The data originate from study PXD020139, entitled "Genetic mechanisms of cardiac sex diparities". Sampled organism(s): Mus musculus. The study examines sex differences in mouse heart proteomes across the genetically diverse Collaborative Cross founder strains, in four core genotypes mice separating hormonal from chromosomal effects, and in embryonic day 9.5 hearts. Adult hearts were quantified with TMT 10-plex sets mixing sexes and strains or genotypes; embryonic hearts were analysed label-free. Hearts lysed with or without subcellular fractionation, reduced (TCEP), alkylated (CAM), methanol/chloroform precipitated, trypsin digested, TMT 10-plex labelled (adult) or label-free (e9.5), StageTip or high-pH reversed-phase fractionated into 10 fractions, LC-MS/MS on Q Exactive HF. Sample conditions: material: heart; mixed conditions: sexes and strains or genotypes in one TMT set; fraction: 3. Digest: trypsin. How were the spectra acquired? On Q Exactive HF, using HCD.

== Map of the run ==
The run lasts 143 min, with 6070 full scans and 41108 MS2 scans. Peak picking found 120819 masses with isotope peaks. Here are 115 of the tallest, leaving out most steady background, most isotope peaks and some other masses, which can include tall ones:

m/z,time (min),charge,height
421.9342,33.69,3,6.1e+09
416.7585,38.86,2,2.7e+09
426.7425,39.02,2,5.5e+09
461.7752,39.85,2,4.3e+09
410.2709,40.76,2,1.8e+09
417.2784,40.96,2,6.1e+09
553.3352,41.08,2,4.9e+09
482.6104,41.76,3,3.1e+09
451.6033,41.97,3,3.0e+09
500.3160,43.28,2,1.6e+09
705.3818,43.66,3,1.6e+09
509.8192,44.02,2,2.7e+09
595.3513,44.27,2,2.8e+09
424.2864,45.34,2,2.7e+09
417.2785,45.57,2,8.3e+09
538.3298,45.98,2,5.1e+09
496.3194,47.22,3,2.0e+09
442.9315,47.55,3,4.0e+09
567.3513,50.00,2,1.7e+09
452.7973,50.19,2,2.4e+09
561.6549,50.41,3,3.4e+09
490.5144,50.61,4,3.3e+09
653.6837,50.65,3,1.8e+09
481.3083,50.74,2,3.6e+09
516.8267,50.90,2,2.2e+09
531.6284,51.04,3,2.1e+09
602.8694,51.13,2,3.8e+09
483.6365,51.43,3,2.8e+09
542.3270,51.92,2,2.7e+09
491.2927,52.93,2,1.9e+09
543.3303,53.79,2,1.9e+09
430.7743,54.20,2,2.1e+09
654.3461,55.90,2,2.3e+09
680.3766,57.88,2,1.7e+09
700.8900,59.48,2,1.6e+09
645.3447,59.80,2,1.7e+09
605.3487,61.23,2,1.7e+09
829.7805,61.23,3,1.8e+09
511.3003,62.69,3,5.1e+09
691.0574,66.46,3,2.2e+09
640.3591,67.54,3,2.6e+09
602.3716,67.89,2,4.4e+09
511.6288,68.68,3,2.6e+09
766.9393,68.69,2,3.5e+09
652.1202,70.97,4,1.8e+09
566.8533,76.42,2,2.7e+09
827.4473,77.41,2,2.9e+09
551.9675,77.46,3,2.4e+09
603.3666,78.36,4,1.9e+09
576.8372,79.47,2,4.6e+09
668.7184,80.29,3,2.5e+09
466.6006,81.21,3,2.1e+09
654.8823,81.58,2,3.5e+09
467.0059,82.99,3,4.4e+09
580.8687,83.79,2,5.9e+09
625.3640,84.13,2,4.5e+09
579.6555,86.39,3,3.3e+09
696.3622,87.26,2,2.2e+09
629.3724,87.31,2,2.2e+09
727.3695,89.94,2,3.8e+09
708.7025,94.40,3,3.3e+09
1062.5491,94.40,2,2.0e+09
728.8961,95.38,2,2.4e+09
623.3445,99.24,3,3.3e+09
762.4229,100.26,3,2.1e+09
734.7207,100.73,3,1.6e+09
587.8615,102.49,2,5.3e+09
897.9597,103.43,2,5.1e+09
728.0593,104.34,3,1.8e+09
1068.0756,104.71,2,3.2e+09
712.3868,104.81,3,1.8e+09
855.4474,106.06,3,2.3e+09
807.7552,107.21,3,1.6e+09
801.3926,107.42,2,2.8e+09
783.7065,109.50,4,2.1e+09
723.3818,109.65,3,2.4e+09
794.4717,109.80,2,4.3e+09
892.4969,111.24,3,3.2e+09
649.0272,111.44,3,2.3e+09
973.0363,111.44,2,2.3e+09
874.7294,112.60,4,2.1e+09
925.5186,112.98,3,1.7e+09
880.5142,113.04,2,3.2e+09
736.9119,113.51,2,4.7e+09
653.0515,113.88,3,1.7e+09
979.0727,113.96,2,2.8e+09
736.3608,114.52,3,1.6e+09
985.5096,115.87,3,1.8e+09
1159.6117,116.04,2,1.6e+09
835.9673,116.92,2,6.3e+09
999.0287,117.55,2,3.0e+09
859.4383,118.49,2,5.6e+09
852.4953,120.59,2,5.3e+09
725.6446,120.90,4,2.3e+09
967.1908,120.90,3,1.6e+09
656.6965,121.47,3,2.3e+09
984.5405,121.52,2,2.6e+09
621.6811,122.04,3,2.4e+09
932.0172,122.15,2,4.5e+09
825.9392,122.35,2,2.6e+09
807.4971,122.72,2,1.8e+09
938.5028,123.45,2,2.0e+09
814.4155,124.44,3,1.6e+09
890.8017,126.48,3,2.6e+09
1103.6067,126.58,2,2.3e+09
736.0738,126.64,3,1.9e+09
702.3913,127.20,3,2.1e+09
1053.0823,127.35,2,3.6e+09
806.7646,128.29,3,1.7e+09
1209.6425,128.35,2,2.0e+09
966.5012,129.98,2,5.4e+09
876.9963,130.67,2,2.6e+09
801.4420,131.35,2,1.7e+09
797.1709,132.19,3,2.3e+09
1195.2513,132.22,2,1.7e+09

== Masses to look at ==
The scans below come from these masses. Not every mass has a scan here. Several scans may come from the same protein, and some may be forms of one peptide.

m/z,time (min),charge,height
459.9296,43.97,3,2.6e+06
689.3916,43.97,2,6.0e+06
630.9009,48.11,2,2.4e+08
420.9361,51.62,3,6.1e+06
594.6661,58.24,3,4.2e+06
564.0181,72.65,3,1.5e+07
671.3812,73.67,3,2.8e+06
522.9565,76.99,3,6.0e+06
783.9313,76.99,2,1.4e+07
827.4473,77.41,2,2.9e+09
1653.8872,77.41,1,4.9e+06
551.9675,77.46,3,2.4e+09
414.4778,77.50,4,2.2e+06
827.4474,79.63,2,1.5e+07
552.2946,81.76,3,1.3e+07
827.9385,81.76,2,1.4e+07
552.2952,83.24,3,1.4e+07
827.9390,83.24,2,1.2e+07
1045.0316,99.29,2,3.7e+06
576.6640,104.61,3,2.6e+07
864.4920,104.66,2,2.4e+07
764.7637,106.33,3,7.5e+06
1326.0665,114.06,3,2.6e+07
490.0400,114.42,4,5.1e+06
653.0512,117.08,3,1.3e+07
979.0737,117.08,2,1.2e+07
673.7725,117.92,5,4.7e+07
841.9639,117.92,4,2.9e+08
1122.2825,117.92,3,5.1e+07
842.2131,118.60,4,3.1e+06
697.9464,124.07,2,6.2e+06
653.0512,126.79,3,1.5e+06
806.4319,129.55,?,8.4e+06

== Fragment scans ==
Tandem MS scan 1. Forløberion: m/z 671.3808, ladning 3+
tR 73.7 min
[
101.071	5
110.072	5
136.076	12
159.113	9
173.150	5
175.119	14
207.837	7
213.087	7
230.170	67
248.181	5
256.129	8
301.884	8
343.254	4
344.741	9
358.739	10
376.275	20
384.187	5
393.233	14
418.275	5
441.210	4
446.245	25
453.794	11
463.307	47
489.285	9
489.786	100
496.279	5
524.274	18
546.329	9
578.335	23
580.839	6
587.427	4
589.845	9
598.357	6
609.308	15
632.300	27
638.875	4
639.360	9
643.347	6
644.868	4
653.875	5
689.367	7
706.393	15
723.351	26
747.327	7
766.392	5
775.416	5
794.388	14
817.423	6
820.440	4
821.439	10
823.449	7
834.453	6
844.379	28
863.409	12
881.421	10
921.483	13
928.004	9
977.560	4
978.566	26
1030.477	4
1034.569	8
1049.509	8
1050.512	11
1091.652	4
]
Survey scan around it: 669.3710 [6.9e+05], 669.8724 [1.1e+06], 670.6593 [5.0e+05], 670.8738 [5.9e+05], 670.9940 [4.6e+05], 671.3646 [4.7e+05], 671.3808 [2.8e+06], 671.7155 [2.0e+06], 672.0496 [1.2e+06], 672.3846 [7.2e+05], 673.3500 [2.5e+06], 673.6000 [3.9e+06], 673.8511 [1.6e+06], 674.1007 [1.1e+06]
First choice: (+229.16)-K(+229.16)EFDISQQN(+0.98)SK(+229.16)
Certainty: confident, 99%
Interpreted peaks: 101.071 -> immonium Q; 230.170 -> whole tag; 358.739 -> b2(2+); 376.275 -> y1; 463.307 -> y2; 489.786 -> b4(2+); 546.329 -> b5(2+); 578.335 -> y3; 580.839 -> b6-H2O(2+); 587.427 -> b1; 589.845 -> b6(2+); 644.868 -> b7-H2O(2+); 653.875 -> b7(2+); 689.367 -> y4-NH3; 706.393 -> y4; 775.416 -> b9(2+); 817.423 -> y5-NH3; 834.453 -> y5; 921.483 -> y6; 978.566 -> b4; 1034.569 -> y7; 1091.652 -> b5

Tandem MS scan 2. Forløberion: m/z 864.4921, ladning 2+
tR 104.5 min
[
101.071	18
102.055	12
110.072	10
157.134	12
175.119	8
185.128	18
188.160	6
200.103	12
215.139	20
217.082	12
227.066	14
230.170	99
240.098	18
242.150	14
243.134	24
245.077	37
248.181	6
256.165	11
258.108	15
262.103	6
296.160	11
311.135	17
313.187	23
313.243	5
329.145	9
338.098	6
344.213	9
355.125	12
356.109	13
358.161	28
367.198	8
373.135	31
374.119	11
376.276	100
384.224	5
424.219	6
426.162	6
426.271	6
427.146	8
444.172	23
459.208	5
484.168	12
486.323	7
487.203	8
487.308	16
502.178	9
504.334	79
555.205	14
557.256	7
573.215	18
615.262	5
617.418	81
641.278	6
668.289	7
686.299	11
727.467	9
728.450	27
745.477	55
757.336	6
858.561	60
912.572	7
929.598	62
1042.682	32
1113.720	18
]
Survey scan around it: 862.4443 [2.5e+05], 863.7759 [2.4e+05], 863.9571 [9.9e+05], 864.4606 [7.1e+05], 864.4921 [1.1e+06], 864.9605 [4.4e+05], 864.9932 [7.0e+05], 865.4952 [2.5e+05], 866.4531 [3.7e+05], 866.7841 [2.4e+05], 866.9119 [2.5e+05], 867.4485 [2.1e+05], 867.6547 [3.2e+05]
First choice: IEDEQALALQLQK(+229.16)
Certainty: confident, 99%
Interpreted peaks: 101.071 -> immonium Q; 102.055 -> immonium E; 157.134 -> internal AL-CO; 185.128 -> internal AL; 200.103 -> internal QA; 215.139 -> a2; 217.082 -> internal ED-CO; 227.066 -> internal ED-H2O; 230.170 -> whole tag; 240.098 -> internal EQ-H2O; 242.150 -> internal LQ; 243.134 -> b2; 245.077 -> internal ED; 256.165 -> internal ALA; 258.108 -> internal EQ; 311.135 -> internal EQA-H2O; 313.187 -> internal QAL; 329.145 -> internal EQA; 355.125 -> internal DEQ-H2O; 356.109 -> internal EDE-H2O; 358.161 -> b3; 373.135 -> internal DEQ; 374.119 -> internal EDE; 376.276 -> y1; 384.224 -> internal QALA; 426.271 -> internal LALQ; 444.172 -> internal DEQA; 459.208 -> a4; 486.323 -> y2-H2O; 487.203 -> b4; 487.308 -> y2-NH3; 502.178 -> internal EDEQ; 504.334 -> y2; 615.262 -> b5; 617.418 -> y3; 668.289 -> b6-H2O; 686.299 -> b6; 727.467 -> y4-H2O; 728.450 -> y4-NH3; 745.477 -> y4; 858.561 -> y5; 912.572 -> y6-NH3; 929.598 -> y6; 1042.682 -> y7; 1113.720 -> y8

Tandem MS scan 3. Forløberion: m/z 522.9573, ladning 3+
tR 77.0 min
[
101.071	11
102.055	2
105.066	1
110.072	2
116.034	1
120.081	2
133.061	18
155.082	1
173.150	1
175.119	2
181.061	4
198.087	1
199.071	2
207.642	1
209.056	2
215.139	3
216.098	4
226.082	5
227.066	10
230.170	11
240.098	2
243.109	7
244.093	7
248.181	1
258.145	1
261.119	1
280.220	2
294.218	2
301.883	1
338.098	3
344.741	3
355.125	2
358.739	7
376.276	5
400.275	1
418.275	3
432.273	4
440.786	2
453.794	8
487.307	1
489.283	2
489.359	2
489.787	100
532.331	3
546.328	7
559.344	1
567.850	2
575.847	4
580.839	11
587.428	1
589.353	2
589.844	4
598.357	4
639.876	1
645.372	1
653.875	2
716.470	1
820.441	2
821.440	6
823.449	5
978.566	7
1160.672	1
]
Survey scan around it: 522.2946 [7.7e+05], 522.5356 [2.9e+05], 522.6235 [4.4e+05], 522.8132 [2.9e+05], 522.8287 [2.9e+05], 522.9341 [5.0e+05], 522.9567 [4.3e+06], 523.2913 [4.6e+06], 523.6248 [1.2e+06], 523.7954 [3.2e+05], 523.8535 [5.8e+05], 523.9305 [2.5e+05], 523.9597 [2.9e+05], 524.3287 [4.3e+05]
Compared with scan 1, the neutral mass is about 445.27 Da lighter. The peaks in common include that scan's b1, b2(2+), b4, b4(2+), b5(2+), b6(2+) and b7(2+). Moved by the same mass: scan 1's y3 to 133.061 (y1 here), y4 to 261.119 (y2 here).
First choice: (+229.16)-K(+229.16)EFDISQQN
Certainty: confident, 99%
Interpreted peaks: 101.071 -> immonium Q; 102.055 -> immonium E; 116.034 -> y1-NH3; 120.081 -> immonium F; 133.061 -> y1; 198.087 -> internal SQ-H2O; 216.098 -> internal SQ; 230.170 -> whole tag; 243.109 -> y2-H2O; 244.093 -> y2-NH3; 261.119 -> y2; 294.218 -> b1(2+); 358.739 -> b2(2+); 432.273 -> b3(2+); 489.787 -> b4(2+); 546.328 -> b5(2+); 580.839 -> b6-H2O(2+); 587.428 -> b1; 589.844 -> b6(2+); 653.875 -> b7(2+); 716.470 -> b2; 978.566 -> b4; 1160.672 -> b6-H2O

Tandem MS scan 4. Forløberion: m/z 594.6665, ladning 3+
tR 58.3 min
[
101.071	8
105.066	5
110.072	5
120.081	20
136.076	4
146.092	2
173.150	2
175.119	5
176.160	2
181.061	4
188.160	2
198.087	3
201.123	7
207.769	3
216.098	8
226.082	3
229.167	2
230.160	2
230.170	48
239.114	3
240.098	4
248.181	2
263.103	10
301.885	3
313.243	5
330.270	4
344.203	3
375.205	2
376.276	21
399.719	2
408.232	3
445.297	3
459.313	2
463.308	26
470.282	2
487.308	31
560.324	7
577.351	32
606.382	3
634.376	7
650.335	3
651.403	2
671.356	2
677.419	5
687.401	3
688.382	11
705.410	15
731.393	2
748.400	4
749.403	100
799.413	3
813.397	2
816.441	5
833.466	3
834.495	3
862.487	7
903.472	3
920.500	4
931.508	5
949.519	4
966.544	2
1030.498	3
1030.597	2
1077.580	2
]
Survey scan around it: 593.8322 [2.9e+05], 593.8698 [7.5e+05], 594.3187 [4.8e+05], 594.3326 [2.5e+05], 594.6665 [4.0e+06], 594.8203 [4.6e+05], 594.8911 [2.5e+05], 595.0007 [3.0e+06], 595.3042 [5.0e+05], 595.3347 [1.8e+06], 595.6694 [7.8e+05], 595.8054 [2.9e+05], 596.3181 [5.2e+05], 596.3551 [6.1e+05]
First choice: (+229.16)-KEFDISQQNSK(+229.16)
Certainty: tentative, 60%
Other contenders: K(+229.16)EFDISQQNSK(+229.16) - tentative, 40%
The peaks do not settle the modification site.
Interpreted peaks, assuming the first: 101.071 -> immonium Q; 120.081 -> immonium F; 198.087 -> internal SQ-H2O; 201.123 -> internal IS; 216.098 -> internal SQ; 230.170 -> whole tag; 263.103 -> internal FD; 330.270 -> a1; 344.203 -> y4-H2O(2+); 375.205 -> b4(2+); 376.276 -> y1; 408.232 -> y5-H2O(2+); 445.297 -> y2-H2O; 459.313 -> a2; 463.308 -> y2; 470.282 -> b2-NH3; 487.308 -> b2; 560.324 -> y3-NH3; 577.351 -> y3; 606.382 -> a3; 634.376 -> b3; 687.401 -> y4-H2O; 688.382 -> y4-NH3; 705.410 -> y4; 731.393 -> b4-H2O; 749.403 -> b4; 816.441 -> y5-NH3; 833.466 -> y5; 834.495 -> a5; 862.487 -> b5; 903.472 -> y6-NH3; 920.500 -> y6; 931.508 -> b6-H2O; 949.519 -> b6; 1077.580 -> b7

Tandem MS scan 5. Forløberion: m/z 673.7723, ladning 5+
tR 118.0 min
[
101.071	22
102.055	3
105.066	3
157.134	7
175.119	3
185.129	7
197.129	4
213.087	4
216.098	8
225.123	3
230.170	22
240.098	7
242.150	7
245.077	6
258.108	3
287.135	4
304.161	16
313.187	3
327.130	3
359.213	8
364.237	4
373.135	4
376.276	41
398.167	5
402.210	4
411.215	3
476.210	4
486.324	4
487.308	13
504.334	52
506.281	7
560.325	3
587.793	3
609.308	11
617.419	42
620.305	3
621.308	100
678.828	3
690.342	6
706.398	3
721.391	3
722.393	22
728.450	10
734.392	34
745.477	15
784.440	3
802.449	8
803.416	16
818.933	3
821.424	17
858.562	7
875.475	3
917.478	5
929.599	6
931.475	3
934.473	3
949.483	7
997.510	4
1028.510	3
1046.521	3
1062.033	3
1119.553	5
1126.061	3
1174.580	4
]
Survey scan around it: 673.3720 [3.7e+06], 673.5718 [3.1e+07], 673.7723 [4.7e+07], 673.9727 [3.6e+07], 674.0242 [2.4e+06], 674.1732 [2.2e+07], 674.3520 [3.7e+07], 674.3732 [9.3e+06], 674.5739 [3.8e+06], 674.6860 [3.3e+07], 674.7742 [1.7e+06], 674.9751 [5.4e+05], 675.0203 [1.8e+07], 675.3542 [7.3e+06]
First choice: (+229.16)-EFDISQQN(+0.98)SK(+229.16)IEDEQALALQLQK(+229.16) at M+1
Certainty: leaning, 75%
Other contenders: (+229.16)-EFDISQQ(+0.98)NSK(+229.16)IEDEQALALQLQK(+229.16) at M+1 - doubtful, 15%
Interpreted peaks, assuming the first: 101.071 -> immonium Q; 102.055 -> immonium E; 157.134 -> internal AL-CO; 185.129 -> internal AL; 216.098 -> internal SQ; 230.170 -> whole tag; 240.098 -> internal EQ-H2O; 242.150 -> internal LQ; 245.077 -> internal ED; 258.108 -> internal EQ; 313.187 -> internal QAL; 359.213 -> b1; 373.135 -> internal DEQ; 376.276 -> y1; 486.324 -> y2-H2O; 487.308 -> y2-NH3; 504.334 -> y2; 506.281 -> b2; 560.325 -> internal N(+0.98)SK(+229.16); 617.419 -> y3; 621.308 -> b3; 706.398 -> a4; 728.450 -> y4-NH3; 734.392 -> b4; 745.477 -> y4; 803.416 -> b5-H2O; 818.933 -> b10(2+); 821.424 -> b5; 858.562 -> y5; 875.475 -> b11(2+); 929.599 -> y6; 931.475 -> b6-H2O; 949.483 -> b6; 997.510 -> b13(2+); 1062.033 -> b14(2+); 1126.061 -> b15(2+)

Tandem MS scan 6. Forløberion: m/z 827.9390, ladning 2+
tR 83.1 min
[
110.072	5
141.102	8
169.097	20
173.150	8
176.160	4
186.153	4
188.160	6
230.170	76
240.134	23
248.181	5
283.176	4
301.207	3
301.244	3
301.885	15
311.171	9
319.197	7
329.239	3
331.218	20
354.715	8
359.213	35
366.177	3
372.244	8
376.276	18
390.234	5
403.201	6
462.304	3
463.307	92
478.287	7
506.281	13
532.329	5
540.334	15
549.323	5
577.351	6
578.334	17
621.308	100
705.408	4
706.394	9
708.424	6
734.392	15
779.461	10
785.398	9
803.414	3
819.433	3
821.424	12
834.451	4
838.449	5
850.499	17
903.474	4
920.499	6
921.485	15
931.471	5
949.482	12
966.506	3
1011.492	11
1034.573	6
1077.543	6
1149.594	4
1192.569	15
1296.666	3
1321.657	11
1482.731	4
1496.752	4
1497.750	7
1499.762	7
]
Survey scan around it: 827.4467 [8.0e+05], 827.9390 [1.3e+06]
Relative to scan 1, the neutral mass is about 357.26 Da lighter. The peaks in common include that scan's y1, y2, y3, y4, y5, y6 and y7. Shifted by that mass: scan 1's b4 to 621.308 (b3 here), b5 to 734.392 (b4 here).
First choice: (+229.16)-EFDISQQN(+0.98)SK(+229.16)
Certainty: confident, 99%
Interpreted peaks: 230.170 -> whole tag; 331.218 -> a1; 359.213 -> b1; 376.276 -> y1; 463.307 -> y2; 478.287 -> a2; 506.281 -> b2; 578.334 -> y3; 621.308 -> b3; 706.394 -> y4; 734.392 -> b4; 803.414 -> b5-H2O; 821.424 -> b5; 834.451 -> y5; 903.474 -> y6-H2O; 921.485 -> y6; 931.471 -> b6-H2O; 949.482 -> b6; 1034.573 -> y7; 1077.543 -> b7; 1149.594 -> y8; 1192.569 -> b8; 1296.666 -> y9

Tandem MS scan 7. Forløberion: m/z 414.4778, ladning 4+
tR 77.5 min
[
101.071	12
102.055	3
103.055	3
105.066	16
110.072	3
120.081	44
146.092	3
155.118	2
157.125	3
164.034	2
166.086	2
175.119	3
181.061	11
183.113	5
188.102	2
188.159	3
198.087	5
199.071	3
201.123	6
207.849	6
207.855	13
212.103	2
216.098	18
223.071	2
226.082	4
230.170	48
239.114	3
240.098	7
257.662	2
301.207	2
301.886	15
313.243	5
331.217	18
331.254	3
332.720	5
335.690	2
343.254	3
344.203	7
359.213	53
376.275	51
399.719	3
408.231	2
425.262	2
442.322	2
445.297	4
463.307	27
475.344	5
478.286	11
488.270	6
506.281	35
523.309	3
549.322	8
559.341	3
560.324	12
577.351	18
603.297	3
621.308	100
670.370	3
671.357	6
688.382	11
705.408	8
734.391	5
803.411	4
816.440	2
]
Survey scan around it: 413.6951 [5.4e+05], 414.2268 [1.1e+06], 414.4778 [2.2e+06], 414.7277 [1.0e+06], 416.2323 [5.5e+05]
First choice: (+229.16)-EFDISQQNSK(+229.16) at M+1
Certainty: confident, 99%
Interpreted peaks: 101.071 -> immonium Q; 102.055 -> immonium E; 120.081 -> immonium F; 183.113 -> internal IS-H2O; 188.102 -> internal SQ-CO; 198.087 -> internal SQ-H2O; 201.123 -> internal IS; 216.098 -> internal SQ; 230.170 -> whole tag; 331.217 -> a1; 344.203 -> y4-H2O(2+); 359.213 -> b1; 376.275 -> y1; 408.231 -> y5-H2O(2+); 445.297 -> y2-H2O; 463.307 -> y2; 478.286 -> a2; 488.270 -> b2-H2O; 506.281 -> b2; 559.341 -> y3-H2O; 560.324 -> y3-NH3; 577.351 -> y3; 603.297 -> b3-H2O; 621.308 -> b3; 688.382 -> y4-NH3; 705.408 -> y4; 734.391 -> b4; 803.411 -> b5-H2O; 816.440 -> y5-NH3

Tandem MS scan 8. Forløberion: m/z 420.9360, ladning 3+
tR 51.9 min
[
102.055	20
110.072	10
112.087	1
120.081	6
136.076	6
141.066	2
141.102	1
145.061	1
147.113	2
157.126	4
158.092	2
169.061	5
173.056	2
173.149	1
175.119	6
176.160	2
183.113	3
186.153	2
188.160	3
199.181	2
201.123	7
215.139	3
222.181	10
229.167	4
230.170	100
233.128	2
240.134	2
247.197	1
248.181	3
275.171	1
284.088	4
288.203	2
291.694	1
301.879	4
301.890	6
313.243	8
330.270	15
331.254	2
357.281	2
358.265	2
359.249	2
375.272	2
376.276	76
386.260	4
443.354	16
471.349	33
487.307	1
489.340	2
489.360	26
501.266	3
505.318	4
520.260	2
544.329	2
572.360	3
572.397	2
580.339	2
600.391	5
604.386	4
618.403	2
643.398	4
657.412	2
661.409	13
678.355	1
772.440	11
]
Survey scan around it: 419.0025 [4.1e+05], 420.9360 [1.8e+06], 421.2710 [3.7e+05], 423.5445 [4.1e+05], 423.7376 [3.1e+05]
First choice: K(+229.16)LEGDLK(+229.16)
Certainty: doubtful, 35%
Other contenders: K(+229.16)LEGDIK(+229.16) - doubtful, 35%; (+229.16)-KLEGDLK(+229.16) - doubtful, 10%
Interpreted peaks, assuming the first: 102.055 -> immonium E; 145.061 -> internal GD-CO; 173.056 -> internal GD; 230.170 -> whole tag; 291.694 -> b3-H2O(2+); 330.270 -> a1; 358.265 -> y1-H2O; 359.249 -> y1-NH3; 376.276 -> y1; 443.354 -> a2; 471.349 -> b2; 489.360 -> y2; 572.397 -> a3; 600.391 -> b3; 604.386 -> y3; 643.398 -> y4-H2O; 657.412 -> b4; 661.409 -> y4; 772.440 -> b5

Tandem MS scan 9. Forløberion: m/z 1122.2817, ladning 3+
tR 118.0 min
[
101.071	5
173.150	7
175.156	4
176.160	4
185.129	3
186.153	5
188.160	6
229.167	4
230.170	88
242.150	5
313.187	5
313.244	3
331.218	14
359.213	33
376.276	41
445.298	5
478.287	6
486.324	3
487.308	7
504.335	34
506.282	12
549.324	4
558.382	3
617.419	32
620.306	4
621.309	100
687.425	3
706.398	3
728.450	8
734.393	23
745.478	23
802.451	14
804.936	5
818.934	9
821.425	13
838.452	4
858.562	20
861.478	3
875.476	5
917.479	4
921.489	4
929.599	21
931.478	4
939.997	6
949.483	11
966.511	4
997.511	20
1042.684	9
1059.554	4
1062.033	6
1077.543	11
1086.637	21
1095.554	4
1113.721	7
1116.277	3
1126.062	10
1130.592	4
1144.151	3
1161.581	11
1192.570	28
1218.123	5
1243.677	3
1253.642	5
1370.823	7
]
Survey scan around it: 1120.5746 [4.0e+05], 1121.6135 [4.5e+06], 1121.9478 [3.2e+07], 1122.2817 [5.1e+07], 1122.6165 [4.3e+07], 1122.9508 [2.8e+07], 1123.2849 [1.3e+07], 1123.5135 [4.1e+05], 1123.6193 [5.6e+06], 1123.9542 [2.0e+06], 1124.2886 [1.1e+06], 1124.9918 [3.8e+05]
First choice: (+229.16)-EFDISQQN(+0.98)SK(+229.16)IEDEQALALQLQK(+229.16) at M+1
Certainty: fairly confident, 90%
Interpreted peaks: 101.071 -> immonium Q; 185.129 -> internal AL; 230.170 -> whole tag; 242.150 -> internal LQ; 313.187 -> internal QAL; 331.218 -> a1; 359.213 -> b1; 376.276 -> y1; 445.298 -> internal SK(+229.16); 478.287 -> a2; 486.324 -> y2-H2O; 487.308 -> y2-NH3; 504.335 -> y2; 506.282 -> b2; 558.382 -> internal SK(+229.16)I; 617.419 -> y3; 621.309 -> b3; 687.425 -> internal SK(+229.16)IE; 706.398 -> a4; 728.450 -> y4-NH3; 734.393 -> b4; 745.478 -> y4; 818.934 -> b10(2+); 821.425 -> b5; 858.562 -> y5; 875.476 -> b11(2+); 921.489 -> a6; 929.599 -> y6; 931.478 -> b6-H2O; 939.997 -> b12(2+); 949.483 -> b6; 997.511 -> b13(2+); 1042.684 -> y7; 1062.033 -> b14(2+); 1077.543 -> b7; 1086.637 -> y15(2+); 1113.721 -> y8; 1116.277 -> precursor-NH3(3+); 1126.062 -> b15(2+); 1144.151 -> y16(2+); 1161.581 -> b16(2+); 1192.570 -> b8; 1218.123 -> b17(2+); 1253.642 -> b18(2+); 1370.823 -> y10

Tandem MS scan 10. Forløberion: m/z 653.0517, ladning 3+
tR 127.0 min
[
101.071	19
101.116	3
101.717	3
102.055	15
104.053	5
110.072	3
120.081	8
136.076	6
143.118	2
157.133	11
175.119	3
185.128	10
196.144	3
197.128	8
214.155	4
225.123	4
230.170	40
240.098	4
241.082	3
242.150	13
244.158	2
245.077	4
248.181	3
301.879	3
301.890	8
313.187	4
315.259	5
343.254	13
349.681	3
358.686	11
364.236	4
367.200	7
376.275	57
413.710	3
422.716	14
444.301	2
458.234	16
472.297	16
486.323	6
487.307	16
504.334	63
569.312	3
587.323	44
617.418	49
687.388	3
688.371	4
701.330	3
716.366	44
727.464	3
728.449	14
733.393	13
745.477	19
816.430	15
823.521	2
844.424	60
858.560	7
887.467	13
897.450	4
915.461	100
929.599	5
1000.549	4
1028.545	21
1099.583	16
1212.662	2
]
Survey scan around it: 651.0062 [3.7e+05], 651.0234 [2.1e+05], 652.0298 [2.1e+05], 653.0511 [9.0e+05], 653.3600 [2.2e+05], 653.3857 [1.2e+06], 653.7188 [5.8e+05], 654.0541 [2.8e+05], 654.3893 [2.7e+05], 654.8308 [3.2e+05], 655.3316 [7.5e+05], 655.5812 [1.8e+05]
Against scan 2, this peptide measures about 229.16 Da heavier. The peaks in common include scan 2's y1, y2, y3, y4, y5 and y6. Shifted by that mass: that scan's b2 to 472.297, b3 to 587.323, b4 to 716.366, b5 to 844.424, b6 to 915.461.
First choice: (+229.16)-IEDEQALALQLQK(+229.16)
Certainty: confident, 99%
Interpreted peaks: 101.071 -> immonium Q; 102.055 -> immonium E; 157.133 -> internal AL-CO; 185.128 -> internal AL; 214.155 -> internal LQ-CO; 230.170 -> whole tag; 242.150 -> internal LQ; 244.158 -> y2-NH3(2+); 245.077 -> internal ED; 313.187 -> internal QAL; 315.259 -> a1; 343.254 -> b1; 376.275 -> y1; 444.301 -> a2; 472.297 -> b2; 486.323 -> y2-H2O; 487.307 -> y2-NH3; 504.334 -> y2; 569.312 -> b3-H2O; 587.323 -> b3; 617.418 -> y3; 688.371 -> a4; 716.366 -> b4; 727.464 -> y4-H2O; 728.449 -> y4-NH3; 745.477 -> y4; 816.430 -> a5; 844.424 -> b5; 858.560 -> y5; 887.467 -> a6; 897.450 -> b6-H2O; 915.461 -> b6; 929.599 -> y6; 1000.549 -> a7; 1028.545 -> b7; 1099.583 -> b8; 1212.662 -> b9

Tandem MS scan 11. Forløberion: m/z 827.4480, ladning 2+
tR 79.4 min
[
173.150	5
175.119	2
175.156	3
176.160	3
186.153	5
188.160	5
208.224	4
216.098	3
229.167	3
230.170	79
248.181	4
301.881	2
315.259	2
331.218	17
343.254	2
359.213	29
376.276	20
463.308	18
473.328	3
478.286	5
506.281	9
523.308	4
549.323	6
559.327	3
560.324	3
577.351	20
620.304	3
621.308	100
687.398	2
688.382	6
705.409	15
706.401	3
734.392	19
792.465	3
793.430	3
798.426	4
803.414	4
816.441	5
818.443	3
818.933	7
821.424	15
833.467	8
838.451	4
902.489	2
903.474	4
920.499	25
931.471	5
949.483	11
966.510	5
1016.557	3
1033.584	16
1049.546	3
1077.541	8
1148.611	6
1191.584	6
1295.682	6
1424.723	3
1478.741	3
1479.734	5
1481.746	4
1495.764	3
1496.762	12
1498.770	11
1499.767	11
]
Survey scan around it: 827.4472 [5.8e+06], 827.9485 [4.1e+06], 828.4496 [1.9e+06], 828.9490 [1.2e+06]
Compared with scan 6, the neutral mass is about 0.98 Da lighter. The peaks in common include scan 6's b2, b3, b4, b5, b6, b7, y1 and y2. Moved by the same mass: scan 6's b8 to 1191.584, y3 to 577.351, y4 to 705.409, y5 to 833.467, y6 to 920.499.
First choice: (+229.16)-EFDISQQNSK(+229.16)
Certainty: confident, 99%
Interpreted peaks: 216.098 -> internal SQ; 230.170 -> whole tag; 331.218 -> a1; 359.213 -> b1; 376.276 -> y1; 463.308 -> y2; 478.286 -> a2; 506.281 -> b2; 560.324 -> y3-NH3; 577.351 -> y3; 621.308 -> b3; 687.398 -> y4-H2O; 688.382 -> y4-NH3; 705.409 -> y4; 706.401 -> a4; 734.392 -> b4; 793.430 -> a5; 803.414 -> b5-H2O; 816.441 -> y5-NH3; 818.443 -> precursor-H2O(2+); 818.933 -> precursor-NH3(2+); 821.424 -> b5; 833.467 -> y5; 902.489 -> y6-H2O; 903.474 -> y6-NH3; 920.499 -> y6; 931.471 -> b6-H2O; 949.483 -> b6; 1016.557 -> y7-NH3; 1033.584 -> y7; 1049.546 -> a7; 1077.541 -> b7; 1148.611 -> y8; 1191.584 -> b8; 1295.682 -> y9

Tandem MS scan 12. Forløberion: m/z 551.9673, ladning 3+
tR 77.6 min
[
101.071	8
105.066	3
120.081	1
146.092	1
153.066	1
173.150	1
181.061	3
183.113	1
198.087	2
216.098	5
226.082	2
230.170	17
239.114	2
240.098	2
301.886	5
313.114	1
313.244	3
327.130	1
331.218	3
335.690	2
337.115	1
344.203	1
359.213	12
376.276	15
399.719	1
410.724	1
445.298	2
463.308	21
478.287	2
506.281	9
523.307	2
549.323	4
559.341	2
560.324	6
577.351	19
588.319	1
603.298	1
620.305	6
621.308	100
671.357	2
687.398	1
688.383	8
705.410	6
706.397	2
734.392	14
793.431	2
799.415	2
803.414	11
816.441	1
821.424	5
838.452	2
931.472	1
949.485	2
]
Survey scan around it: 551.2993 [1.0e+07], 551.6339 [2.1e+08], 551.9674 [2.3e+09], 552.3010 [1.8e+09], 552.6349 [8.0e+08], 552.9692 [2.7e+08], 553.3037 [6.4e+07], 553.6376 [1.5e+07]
Same neutral mass as scan 11, at another charge, but 2 min earlier. Recurring here: that scan's b3, b4, b5, b6, y1, y2, y3 and y4.
First choice: (+229.16)-EFDISQQNSK(+229.16)
Certainty: confident, 99%
Interpreted peaks: 101.071 -> immonium Q; 120.081 -> immonium F; 198.087 -> internal SQ-H2O; 216.098 -> internal SQ; 230.170 -> whole tag; 331.218 -> a1; 344.203 -> y4-H2O(2+); 359.213 -> b1; 376.276 -> y1; 445.298 -> y2-H2O; 463.308 -> y2; 478.287 -> a2; 506.281 -> b2; 559.341 -> y3-H2O; 560.324 -> y3-NH3; 577.351 -> y3; 603.298 -> b3-H2O; 621.308 -> b3; 687.398 -> y4-H2O; 688.383 -> y4-NH3; 705.410 -> y4; 706.397 -> a4; 734.392 -> b4; 793.431 -> a5; 803.414 -> b5-H2O; 816.441 -> y5-NH3; 821.424 -> b5; 931.472 -> b6-H2O; 949.485 -> b6

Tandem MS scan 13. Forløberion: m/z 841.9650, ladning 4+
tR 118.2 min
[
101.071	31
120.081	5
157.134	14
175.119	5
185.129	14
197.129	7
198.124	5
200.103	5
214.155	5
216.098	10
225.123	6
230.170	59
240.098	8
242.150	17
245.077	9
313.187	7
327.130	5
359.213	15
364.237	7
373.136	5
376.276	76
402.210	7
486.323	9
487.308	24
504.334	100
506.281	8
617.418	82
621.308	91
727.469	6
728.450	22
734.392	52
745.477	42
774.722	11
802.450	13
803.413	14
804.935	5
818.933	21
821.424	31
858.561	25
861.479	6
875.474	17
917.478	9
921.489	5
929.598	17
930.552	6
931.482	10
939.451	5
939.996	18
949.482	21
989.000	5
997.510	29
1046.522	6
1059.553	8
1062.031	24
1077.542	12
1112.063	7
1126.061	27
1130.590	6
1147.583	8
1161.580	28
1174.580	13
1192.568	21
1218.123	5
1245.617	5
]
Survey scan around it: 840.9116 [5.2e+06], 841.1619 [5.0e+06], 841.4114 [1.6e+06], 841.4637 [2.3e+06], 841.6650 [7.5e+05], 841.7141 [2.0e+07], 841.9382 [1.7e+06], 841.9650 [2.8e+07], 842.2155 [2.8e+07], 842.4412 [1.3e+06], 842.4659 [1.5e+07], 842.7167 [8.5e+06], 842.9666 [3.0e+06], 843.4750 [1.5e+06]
First choice: (+229.16)-EFDISQQN(+0.98)SK(+229.16)IEDEQALALQLQK(+229.16) at M+1
Certainty: fairly confident, 90%
Interpreted peaks: 101.071 -> immonium Q; 120.081 -> immonium F; 157.134 -> internal AL-CO; 185.129 -> internal AL; 200.103 -> internal QA; 214.155 -> internal LQ-CO; 216.098 -> internal SQ; 230.170 -> whole tag; 242.150 -> internal LQ; 245.077 -> internal ED; 313.187 -> internal QAL; 359.213 -> b1; 373.136 -> internal DEQ; 376.276 -> y1; 486.323 -> y2-H2O; 487.308 -> y2-NH3; 504.334 -> y2; 506.281 -> b2; 617.418 -> y3; 621.308 -> b3; 727.469 -> y4-H2O; 728.450 -> y4-NH3; 734.392 -> b4; 745.477 -> y4; 803.413 -> b5-H2O; 818.933 -> b10(2+); 821.424 -> b5; 858.561 -> y5; 875.474 -> b11(2+); 921.489 -> a6; 929.598 -> y6; 939.996 -> b12(2+); 949.482 -> b6; 989.000 -> b13-NH3(2+); 997.510 -> b13(2+); 1062.031 -> b14(2+); 1077.542 -> b7; 1126.061 -> b15(2+); 1161.580 -> b16(2+); 1192.568 -> b8; 1218.123 -> b17(2+)

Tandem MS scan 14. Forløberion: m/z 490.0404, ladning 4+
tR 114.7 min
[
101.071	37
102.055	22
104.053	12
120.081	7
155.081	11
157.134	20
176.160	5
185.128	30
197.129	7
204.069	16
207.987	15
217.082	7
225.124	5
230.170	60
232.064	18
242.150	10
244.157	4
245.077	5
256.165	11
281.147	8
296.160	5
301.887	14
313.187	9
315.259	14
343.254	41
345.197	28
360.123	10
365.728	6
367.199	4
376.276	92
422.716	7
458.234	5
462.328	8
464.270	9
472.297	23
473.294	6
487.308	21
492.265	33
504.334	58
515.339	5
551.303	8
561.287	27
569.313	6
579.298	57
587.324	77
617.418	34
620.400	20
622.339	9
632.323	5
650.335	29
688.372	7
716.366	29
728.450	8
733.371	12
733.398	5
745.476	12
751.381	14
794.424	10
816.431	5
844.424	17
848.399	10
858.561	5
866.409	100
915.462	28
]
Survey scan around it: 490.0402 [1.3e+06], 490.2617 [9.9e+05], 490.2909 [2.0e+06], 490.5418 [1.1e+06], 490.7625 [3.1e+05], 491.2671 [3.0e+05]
The same neutral mass as scan 10, in a different charge state, but 12 min earlier. Shared peaks include that scan's b4, b5, b6, y1, y2, y3, y4 and y5.
First choice: (+229.16)-IEDEQALALQLQK(+229.16)
Certainty: confident, 99%
Interpreted peaks: 101.071 -> immonium Q; 102.055 -> immonium E; 230.170 -> whole tag; 244.157 -> y2-NH3(2+); 256.165 -> internal ALA; 313.187 -> internal QAL; 315.259 -> a1; 343.254 -> b1; 376.276 -> y1; 472.297 -> b2; 487.308 -> y2-NH3; 504.334 -> y2; 569.313 -> b3-H2O; 587.324 -> b3; 617.418 -> y3; 688.372 -> a4; 716.366 -> b4; 728.450 -> y4-NH3; 745.476 -> y4; 816.431 -> a5; 844.424 -> b5; 858.561 -> y5; 915.462 -> b6

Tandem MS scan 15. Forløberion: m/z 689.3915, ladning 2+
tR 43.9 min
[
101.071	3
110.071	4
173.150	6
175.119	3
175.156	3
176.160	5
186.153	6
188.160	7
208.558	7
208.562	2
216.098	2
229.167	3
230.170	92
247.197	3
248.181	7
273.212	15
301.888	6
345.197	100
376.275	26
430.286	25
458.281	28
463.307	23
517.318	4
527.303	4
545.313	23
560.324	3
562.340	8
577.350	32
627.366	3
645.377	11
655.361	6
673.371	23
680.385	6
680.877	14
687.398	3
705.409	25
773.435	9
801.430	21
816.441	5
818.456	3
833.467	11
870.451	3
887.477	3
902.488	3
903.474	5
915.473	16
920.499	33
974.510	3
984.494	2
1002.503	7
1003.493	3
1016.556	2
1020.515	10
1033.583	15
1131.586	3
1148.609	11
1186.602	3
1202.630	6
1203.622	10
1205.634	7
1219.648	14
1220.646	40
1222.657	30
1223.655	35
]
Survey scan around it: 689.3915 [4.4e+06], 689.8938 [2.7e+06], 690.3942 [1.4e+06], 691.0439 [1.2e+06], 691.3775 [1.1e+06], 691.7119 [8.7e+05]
Against scan 12, the neutral mass is about 276.11 Da lighter. Recurring here: scan 12's y1, y2, y3 and y4. Shifted by that mass: that scan's b3 to 345.197 (b1 here), b4 to 458.281 (b2 here), b5 to 545.313 (b3 here), b6 to 673.371 (b4 here).
First choice: (+229.16)-DISQQNSK(+229.16)
Certainty: confident, 99%
Interpreted peaks: 101.071 -> immonium Q; 216.098 -> internal SQ; 230.170 -> whole tag; 345.197 -> b1; 376.275 -> y1; 430.286 -> a2; 458.281 -> b2; 463.307 -> y2; 517.318 -> a3; 527.303 -> b3-H2O; 545.313 -> b3; 560.324 -> y3-NH3; 577.350 -> y3; 645.377 -> a4; 655.361 -> b4-H2O; 673.371 -> b4; 680.385 -> precursor-H2O(2+); 680.877 -> precursor-NH3(2+); 687.398 -> y4-H2O; 705.409 -> y4; 773.435 -> a5; 801.430 -> b5; 816.441 -> y5-NH3; 833.467 -> y5; 887.477 -> a6; 902.488 -> y6-H2O; 903.474 -> y6-NH3; 915.473 -> b6; 920.499 -> y6; 974.510 -> a7; 984.494 -> b7-H2O; 1002.503 -> b7; 1016.556 -> y7-NH3; 1033.583 -> y7

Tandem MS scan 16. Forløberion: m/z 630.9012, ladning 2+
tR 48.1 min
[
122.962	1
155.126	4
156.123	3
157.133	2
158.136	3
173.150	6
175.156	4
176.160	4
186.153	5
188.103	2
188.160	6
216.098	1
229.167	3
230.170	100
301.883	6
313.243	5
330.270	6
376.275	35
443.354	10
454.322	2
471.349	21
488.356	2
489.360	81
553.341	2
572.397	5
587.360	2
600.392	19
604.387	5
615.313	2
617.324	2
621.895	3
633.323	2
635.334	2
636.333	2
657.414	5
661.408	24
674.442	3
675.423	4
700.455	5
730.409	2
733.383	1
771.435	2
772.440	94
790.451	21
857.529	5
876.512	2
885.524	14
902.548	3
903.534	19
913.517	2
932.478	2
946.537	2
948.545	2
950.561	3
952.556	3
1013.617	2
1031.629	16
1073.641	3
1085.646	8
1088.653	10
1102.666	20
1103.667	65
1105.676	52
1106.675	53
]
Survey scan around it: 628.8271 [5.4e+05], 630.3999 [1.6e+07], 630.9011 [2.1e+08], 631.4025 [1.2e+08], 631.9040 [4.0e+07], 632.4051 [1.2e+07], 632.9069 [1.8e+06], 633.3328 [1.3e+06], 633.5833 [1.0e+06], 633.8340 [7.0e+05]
First choice: K(+229.16)LEGDLK(+229.16)
Certainty: doubtful, 30%
Other contenders: K(+229.16)LEGDIK(+229.16) - doubtful, 30%; (+229.16)-KLEGDLK(+229.16) - doubtful, 25%
Interpreted peaks, assuming the first: 230.170 -> whole tag; 330.270 -> a1; 376.275 -> y1; 443.354 -> a2; 454.322 -> b2-NH3; 471.349 -> b2; 489.360 -> y2; 572.397 -> a3; 587.360 -> y3-NH3; 600.392 -> b3; 604.387 -> y3; 621.895 -> precursor-H2O(2+); 657.414 -> b4; 661.408 -> y4; 772.440 -> b5; 790.451 -> y5; 857.529 -> a6; 885.524 -> b6; 903.534 -> y6

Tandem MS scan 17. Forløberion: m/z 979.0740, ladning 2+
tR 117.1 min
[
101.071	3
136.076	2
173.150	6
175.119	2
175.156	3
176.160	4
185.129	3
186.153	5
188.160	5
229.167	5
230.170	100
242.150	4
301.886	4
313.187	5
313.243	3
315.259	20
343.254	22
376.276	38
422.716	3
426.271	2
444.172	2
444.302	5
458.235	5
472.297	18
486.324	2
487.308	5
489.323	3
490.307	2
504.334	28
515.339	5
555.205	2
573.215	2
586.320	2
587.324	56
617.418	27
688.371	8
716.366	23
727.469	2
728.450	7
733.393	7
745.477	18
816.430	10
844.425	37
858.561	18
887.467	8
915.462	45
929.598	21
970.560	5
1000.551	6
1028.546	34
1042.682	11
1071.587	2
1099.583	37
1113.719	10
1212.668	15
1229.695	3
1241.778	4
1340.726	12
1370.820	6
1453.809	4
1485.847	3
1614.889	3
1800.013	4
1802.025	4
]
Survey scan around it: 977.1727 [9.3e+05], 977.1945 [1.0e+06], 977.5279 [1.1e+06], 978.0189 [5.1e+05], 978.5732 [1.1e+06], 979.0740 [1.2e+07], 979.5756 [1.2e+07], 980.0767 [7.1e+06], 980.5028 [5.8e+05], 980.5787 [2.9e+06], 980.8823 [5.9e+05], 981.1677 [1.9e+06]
The same neutral mass as scan 10, in a different charge state, but 10 min earlier. Recurring here: scan 10's b8, b9, y1, y2, y3, y4, y5 and y6.
First choice: (+229.16)-IEDEQALALQLQK(+229.16)
Certainty: confident, 99%
Interpreted peaks: 101.071 -> immonium Q; 185.129 -> internal AL; 230.170 -> whole tag; 242.150 -> internal LQ; 313.187 -> internal QAL; 315.259 -> a1; 343.254 -> b1; 376.276 -> y1; 426.271 -> internal LALQ; 444.172 -> internal DEQA; 444.302 -> a2; 472.297 -> b2; 486.324 -> y2-H2O; 487.308 -> y2-NH3; 504.334 -> y2; 587.324 -> b3; 617.418 -> y3; 688.371 -> a4; 716.366 -> b4; 727.469 -> y4-H2O; 728.450 -> y4-NH3; 745.477 -> y4; 816.430 -> a5; 844.425 -> b5; 858.561 -> y5; 887.467 -> a6; 915.462 -> b6; 929.598 -> y6; 970.560 -> precursor-NH3(2+); 1000.551 -> a7; 1028.546 -> b7; 1042.682 -> y7; 1071.587 -> a8; 1099.583 -> b8; 1113.719 -> y8; 1212.668 -> b9; 1241.778 -> y9; 1340.726 -> b10; 1370.820 -> y10; 1453.809 -> b11; 1485.847 -> y11; 1614.889 -> y12

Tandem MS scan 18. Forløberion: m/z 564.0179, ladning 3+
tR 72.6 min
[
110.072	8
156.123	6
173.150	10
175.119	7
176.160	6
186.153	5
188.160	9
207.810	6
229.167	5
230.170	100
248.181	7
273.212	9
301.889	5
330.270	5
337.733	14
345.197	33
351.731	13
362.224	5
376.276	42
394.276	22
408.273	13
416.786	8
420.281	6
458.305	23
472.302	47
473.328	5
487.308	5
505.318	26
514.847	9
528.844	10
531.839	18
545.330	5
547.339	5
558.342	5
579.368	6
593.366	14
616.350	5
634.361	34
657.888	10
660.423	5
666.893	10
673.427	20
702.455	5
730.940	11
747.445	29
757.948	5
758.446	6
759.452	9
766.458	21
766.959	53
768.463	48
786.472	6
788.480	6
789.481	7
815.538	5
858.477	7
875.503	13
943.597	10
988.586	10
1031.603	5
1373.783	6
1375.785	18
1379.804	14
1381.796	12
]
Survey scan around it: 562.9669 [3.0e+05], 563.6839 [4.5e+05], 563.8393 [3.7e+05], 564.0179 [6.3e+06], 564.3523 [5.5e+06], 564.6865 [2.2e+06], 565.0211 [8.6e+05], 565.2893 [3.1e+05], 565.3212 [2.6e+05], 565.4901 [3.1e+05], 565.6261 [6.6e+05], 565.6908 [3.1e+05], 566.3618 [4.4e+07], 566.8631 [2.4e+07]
First choice: (+229.16)-DK(+229.16)LQLEEK(+229.16)
Certainty: confident, 99%
Interpreted peaks: 230.170 -> whole tag; 345.197 -> b1; 351.731 -> b2(2+); 376.276 -> y1; 408.273 -> b3(2+); 472.302 -> b4(2+); 487.308 -> y2-H2O; 505.318 -> y2; 528.844 -> b5(2+); 558.342 -> precursor-NH3(3+); 593.366 -> b6(2+); 616.350 -> y3-H2O; 634.361 -> y3; 657.888 -> b7(2+); 673.427 -> y7(2+); 702.455 -> b2; 747.445 -> y4; 815.538 -> b3; 858.477 -> y5-NH3; 875.503 -> y5; 943.597 -> b4; 988.586 -> y6

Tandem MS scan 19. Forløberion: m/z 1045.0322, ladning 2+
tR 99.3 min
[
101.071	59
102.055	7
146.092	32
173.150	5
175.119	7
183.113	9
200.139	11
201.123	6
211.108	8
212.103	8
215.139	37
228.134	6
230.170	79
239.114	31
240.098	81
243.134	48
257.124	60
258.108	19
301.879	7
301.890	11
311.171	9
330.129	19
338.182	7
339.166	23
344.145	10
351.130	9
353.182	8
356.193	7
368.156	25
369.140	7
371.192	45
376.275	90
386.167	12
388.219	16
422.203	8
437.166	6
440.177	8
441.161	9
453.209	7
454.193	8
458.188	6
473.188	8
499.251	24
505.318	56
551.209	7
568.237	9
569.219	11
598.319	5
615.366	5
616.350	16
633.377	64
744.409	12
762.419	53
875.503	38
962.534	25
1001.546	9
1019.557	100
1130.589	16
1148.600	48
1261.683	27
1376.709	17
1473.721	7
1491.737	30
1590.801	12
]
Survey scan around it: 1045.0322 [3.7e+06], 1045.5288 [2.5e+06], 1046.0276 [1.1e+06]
First choice: LEQQVDDLEGSLEQEK(+229.16)
Certainty: confident, 99%
Interpreted peaks: 101.071 -> immonium Q; 102.055 -> immonium E; 183.113 -> internal SL-H2O; 200.139 -> internal QV-CO; 201.123 -> internal SL; 215.139 -> a2; 228.134 -> internal QV; 230.170 -> whole tag; 240.098 -> internal EQ-H2O; 243.134 -> b2; 257.124 -> internal QQ; 258.108 -> internal EQ; 330.129 -> internal VDD; 344.145 -> internal DDL; 353.182 -> b3-H2O; 356.193 -> internal QQV; 368.156 -> internal EQQ-H2O; 371.192 -> b3; 376.275 -> y1; 386.167 -> internal EQQ; 458.188 -> internal QVDD; 473.188 -> internal DDLE; 499.251 -> b4; 505.318 -> y2; 598.319 -> b5; 615.366 -> y3-H2O; 616.350 -> y3-NH3; 633.377 -> y3; 744.409 -> y4-H2O; 762.419 -> y4; 875.503 -> y5; 962.534 -> y6; 1001.546 -> y7-H2O; 1019.557 -> y7; 1130.589 -> y8-H2O; 1148.600 -> y8; 1261.683 -> y9; 1376.709 -> y10; 1473.721 -> y11-H2O; 1491.737 -> y11; 1590.801 -> y12

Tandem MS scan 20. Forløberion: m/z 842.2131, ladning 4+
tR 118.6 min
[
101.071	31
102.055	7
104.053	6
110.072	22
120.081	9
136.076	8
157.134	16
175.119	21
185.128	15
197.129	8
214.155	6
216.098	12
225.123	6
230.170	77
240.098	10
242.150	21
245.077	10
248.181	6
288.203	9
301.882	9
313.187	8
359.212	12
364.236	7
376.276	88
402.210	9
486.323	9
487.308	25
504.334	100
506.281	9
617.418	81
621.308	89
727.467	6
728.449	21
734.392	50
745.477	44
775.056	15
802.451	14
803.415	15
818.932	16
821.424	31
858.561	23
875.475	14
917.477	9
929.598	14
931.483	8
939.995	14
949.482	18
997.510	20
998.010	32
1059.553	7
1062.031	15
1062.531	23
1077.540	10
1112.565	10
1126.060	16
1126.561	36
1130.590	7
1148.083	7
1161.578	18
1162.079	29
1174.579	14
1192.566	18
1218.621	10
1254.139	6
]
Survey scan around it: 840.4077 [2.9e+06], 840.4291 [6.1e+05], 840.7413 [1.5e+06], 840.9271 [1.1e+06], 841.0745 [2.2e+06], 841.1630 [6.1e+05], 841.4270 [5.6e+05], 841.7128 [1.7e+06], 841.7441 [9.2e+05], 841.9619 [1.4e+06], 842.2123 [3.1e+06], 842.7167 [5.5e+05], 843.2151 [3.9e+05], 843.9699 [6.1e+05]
First choice: (+229.16)-EFDISQQN(+0.98)SK(+229.16)IEDEQALALQLQK(+229.16) at M+2
Certainty: fairly confident, 90%
Interpreted peaks: 101.071 -> immonium Q; 102.055 -> immonium E; 120.081 -> immonium F; 157.134 -> internal AL-CO; 185.128 -> internal AL; 214.155 -> internal LQ-CO; 216.098 -> internal SQ; 230.170 -> whole tag; 242.150 -> internal LQ; 245.077 -> internal ED; 313.187 -> internal QAL; 359.212 -> b1; 376.276 -> y1; 486.323 -> y2-H2O; 487.308 -> y2-NH3; 504.334 -> y2; 506.281 -> b2; 617.418 -> y3; 621.308 -> b3; 727.467 -> y4-H2O; 728.449 -> y4-NH3; 734.392 -> b4; 745.477 -> y4; 803.415 -> b5-H2O; 818.932 -> b10(2+); 821.424 -> b5; 858.561 -> y5; 875.475 -> b11(2+); 929.598 -> y6; 939.995 -> b12(2+); 949.482 -> b6; 997.510 -> b13(2+); 998.010 -> b13(2+) 13C; 1062.031 -> b14(2+); 1062.531 -> b14(2+) 13C; 1077.540 -> b7; 1126.060 -> b15(2+); 1126.561 -> b15(2+) 13C; 1161.578 -> b16(2+); 1162.079 -> b16(2+) 13C; 1192.566 -> b8

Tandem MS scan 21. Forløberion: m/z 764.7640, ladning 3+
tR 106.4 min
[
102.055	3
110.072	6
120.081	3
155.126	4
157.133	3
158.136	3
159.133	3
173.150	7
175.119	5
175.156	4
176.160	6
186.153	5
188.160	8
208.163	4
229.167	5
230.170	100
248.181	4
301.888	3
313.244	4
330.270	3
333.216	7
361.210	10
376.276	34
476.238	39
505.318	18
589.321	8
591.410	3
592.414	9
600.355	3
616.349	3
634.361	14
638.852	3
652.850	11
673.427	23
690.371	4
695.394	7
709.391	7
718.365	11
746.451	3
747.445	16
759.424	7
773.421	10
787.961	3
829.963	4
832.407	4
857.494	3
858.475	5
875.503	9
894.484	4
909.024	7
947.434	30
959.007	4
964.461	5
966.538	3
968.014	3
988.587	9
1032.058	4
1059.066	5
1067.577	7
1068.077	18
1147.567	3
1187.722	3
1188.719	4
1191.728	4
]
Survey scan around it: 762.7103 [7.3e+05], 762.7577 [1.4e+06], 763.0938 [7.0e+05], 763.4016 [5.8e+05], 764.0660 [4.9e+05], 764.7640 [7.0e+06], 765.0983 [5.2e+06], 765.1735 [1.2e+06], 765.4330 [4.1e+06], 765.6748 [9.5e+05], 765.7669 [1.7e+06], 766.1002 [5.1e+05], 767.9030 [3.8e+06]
Compared with scan 18, this peptide measures about 602.24 Da heavier. Shared peaks include scan 18's y1, y2, y3, y4, y5, y6 and y7(2+). Shifted by that mass, divided by the ion's charge: scan 18's b1 to 947.434 (b6 here), b2(2+) to 652.850 (b7(2+) here), b3(2+) to 709.391 (b8(2+) here), b4(2+) to 773.421 (b9(2+) here), b5(2+) to 829.963 (b10(2+) here).
First choice: (+229.16)-MDLENDK(+229.16)LQLEEK(+229.16)
Certainty: confident, 99%
Interpreted peaks: 102.055 -> immonium E; 230.170 -> whole tag; 333.216 -> a1; 361.210 -> b1; 376.276 -> y1; 476.238 -> b2; 505.318 -> y2; 589.321 -> b3; 616.349 -> y3-H2O; 634.361 -> y3; 652.850 -> b7(2+); 673.427 -> y7(2+); 690.371 -> a4; 709.391 -> b8(2+); 718.365 -> b4; 747.445 -> y4; 773.421 -> b9(2+); 787.961 -> y9(2+); 829.963 -> b10(2+); 832.407 -> b5; 857.494 -> y5-H2O; 858.475 -> y5-NH3; 875.503 -> y5; 894.484 -> b11(2+); 909.024 -> y11(2+); 947.434 -> b6; 959.007 -> b12(2+); 966.538 -> y12(2+); 988.587 -> y6

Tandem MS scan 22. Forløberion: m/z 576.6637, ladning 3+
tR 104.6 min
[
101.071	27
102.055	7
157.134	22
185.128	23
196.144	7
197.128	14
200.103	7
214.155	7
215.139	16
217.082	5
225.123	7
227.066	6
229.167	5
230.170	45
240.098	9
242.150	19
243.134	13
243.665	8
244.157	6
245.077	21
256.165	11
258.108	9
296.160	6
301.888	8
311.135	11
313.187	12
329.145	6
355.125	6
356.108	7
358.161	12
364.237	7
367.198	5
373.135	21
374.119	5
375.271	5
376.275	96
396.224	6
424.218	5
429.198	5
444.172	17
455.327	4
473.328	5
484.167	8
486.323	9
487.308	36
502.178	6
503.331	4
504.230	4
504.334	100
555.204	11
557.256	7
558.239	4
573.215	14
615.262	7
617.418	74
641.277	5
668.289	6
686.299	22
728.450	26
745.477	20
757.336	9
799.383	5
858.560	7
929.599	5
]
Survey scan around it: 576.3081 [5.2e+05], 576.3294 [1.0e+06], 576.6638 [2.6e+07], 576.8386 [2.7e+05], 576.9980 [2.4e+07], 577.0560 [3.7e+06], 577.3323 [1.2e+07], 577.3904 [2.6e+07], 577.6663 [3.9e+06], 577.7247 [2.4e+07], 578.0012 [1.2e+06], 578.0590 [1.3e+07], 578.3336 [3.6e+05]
The same neutral mass as scan 2, at another charge and at about the same time. Recurring here: that scan's b5, b6, y1, y2, y3, y4, y5 and y6.
First choice: IEDEQALALQLQK(+229.16)
Certainty: confident, 99%
Interpreted peaks: 101.071 -> immonium Q; 102.055 -> immonium E; 157.134 -> internal AL-CO; 185.128 -> internal AL; 200.103 -> internal QA; 214.155 -> internal LQ-CO; 215.139 -> a2; 217.082 -> internal ED-CO; 225.123 -> b2-H2O; 227.066 -> internal ED-H2O; 230.170 -> whole tag; 240.098 -> internal EQ-H2O; 242.150 -> internal LQ; 243.134 -> b2; 244.157 -> y2-NH3(2+); 245.077 -> internal ED; 256.165 -> internal ALA; 258.108 -> internal EQ; 311.135 -> internal EQA-H2O; 313.187 -> internal QAL; 329.145 -> internal EQA; 355.125 -> internal DEQ-H2O; 356.108 -> internal EDE-H2O; 358.161 -> b3; 373.135 -> internal DEQ; 374.119 -> internal EDE; 376.275 -> y1; 444.172 -> internal DEQA; 486.323 -> y2-H2O; 487.308 -> y2-NH3; 502.178 -> internal EDEQ; 504.334 -> y2; 615.262 -> b5; 617.418 -> y3; 668.289 -> b6-H2O; 686.299 -> b6; 728.450 -> y4-NH3; 745.477 -> y4; 799.383 -> b7; 858.560 -> y5; 929.599 -> y6

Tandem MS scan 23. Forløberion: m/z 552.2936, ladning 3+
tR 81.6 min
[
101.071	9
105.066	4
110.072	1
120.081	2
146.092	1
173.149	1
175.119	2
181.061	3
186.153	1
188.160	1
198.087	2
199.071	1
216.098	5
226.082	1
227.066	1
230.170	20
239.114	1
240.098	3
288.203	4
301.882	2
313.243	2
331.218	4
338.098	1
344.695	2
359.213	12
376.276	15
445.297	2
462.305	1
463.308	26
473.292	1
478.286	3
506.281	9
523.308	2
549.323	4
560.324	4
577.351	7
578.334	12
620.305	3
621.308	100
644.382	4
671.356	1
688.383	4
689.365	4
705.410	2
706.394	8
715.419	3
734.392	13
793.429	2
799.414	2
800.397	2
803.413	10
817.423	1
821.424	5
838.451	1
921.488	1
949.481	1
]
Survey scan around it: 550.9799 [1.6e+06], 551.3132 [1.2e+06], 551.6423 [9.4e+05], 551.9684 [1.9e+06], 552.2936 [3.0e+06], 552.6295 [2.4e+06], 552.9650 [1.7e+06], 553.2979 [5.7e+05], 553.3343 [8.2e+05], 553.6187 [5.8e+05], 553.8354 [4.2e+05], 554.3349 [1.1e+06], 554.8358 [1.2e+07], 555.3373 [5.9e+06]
The same neutral mass as scan 6, at another charge. The peaks in common include that scan's b4, b5, b6, y1, y2, y3, y4 and y6.
First choice: (+229.16)-EFDISQQN(+0.98)SK(+229.16)
Certainty: fairly confident, 90%
Other contenders: (+229.16)-EFDISQQ(+0.98)NSK(+229.16) - doubtful, 10%
The peaks do not settle the modification site.
Interpreted peaks, assuming the first: 101.071 -> immonium Q; 120.081 -> immonium F; 198.087 -> internal SQ-H2O; 216.098 -> internal SQ; 230.170 -> whole tag; 331.218 -> a1; 344.695 -> y4-H2O(2+); 359.213 -> b1; 376.276 -> y1; 445.297 -> y2-H2O; 463.308 -> y2; 478.286 -> a2; 506.281 -> b2; 560.324 -> y3-H2O; 578.334 -> y3; 621.308 -> b3; 688.383 -> y4-H2O; 689.365 -> y4-NH3; 706.394 -> y4; 734.392 -> b4; 793.429 -> a5; 803.413 -> b5-H2O; 817.423 -> y5-NH3; 821.424 -> b5; 921.488 -> y6; 949.481 -> b6

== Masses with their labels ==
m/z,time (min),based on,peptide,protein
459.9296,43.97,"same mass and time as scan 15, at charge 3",(+229.16)-DISQQNSK(+229.16),Myh6
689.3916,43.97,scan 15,(+229.16)-DISQQNSK(+229.16),Myh6
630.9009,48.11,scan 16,K(+229.16)LEGDLK(+229.16) (site uncertain),Myh6 (or a close relative)
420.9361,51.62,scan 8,K(+229.16)LEGDLK(+229.16) (only a guess),"Myh6 (or a close relative), if the peptide is right"
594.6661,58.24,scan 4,(+229.16)-KEFDISQQNSK(+229.16) (site uncertain),Myh6
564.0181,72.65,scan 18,(+229.16)-DK(+229.16)LQLEEK(+229.16),Myh6
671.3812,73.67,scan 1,(+229.16)-K(+229.16)EFDISQQN(+0.98)SK(+229.16),Myh6
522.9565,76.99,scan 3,(+229.16)-K(+229.16)EFDISQQN,Myh6
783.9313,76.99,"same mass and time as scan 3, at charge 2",(+229.16)-K(+229.16)EFDISQQN,Myh6
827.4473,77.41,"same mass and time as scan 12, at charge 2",(+229.16)-EFDISQQNSK(+229.16),Myh6
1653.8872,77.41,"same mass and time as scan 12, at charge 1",(+229.16)-EFDISQQNSK(+229.16),Myh6
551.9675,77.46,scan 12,(+229.16)-EFDISQQNSK(+229.16),Myh6
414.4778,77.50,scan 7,(+229.16)-EFDISQQNSK(+229.16) at M+1,Myh6
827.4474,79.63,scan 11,(+229.16)-EFDISQQNSK(+229.16),Myh6
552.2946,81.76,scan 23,(+229.16)-EFDISQQN(+0.98)SK(+229.16) (site uncertain),Myh6
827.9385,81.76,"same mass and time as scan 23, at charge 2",(+229.16)-EFDISQQN(+0.98)SK(+229.16) (site uncertain),Myh6
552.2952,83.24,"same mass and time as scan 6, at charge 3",(+229.16)-EFDISQQN(+0.98)SK(+229.16),Myh6
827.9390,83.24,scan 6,(+229.16)-EFDISQQN(+0.98)SK(+229.16),Myh6
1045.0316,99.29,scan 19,LEQQVDDLEGSLEQEK(+229.16),Myh6 (or a close relative)
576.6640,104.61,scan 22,IEDEQALALQLQK(+229.16),Myh6
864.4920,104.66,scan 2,IEDEQALALQLQK(+229.16),Myh6
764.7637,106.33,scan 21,(+229.16)-MDLENDK(+229.16)LQLEEK(+229.16),Myh6
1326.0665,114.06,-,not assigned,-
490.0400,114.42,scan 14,(+229.16)-IEDEQALALQLQK(+229.16),Myh6
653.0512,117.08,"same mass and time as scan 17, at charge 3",(+229.16)-IEDEQALALQLQK(+229.16),Myh6
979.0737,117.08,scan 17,(+229.16)-IEDEQALALQLQK(+229.16),Myh6
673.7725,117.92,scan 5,(+229.16)-EFDISQQN(+0.98)SK(+229.16)IEDEQALALQLQK(+229.16) at M+1 (uncertain),Myh6
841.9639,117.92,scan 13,(+229.16)-EFDISQQN(+0.98)SK(+229.16)IEDEQALALQLQK(+229.16) at M+1,Myh6
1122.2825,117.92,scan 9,(+229.16)-EFDISQQN(+0.98)SK(+229.16)IEDEQALALQLQK(+229.16) at M+1,Myh6
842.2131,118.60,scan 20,(+229.16)-EFDISQQN(+0.98)SK(+229.16)IEDEQALALQLQK(+229.16) at M+2,Myh6
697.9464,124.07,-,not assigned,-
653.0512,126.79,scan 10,(+229.16)-IEDEQALALQLQK(+229.16),Myh6
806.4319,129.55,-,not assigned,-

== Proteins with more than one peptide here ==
- Scans 1, 2, 3, 4, 5, 6, 7, 9, 10, 11, 12, 13, 14, 15, 16, 17, 18, 19, 20, 21, 22 and 23: 10 peptides of Myosin-6 (Myh6, Q02566). These scans cover residues 1029-1044, 1056-1062, 1069-1081 and 1085-1108 of its 1938 residues. 2 of the peptides could also come from a close relative. Scan 8 may belong here too.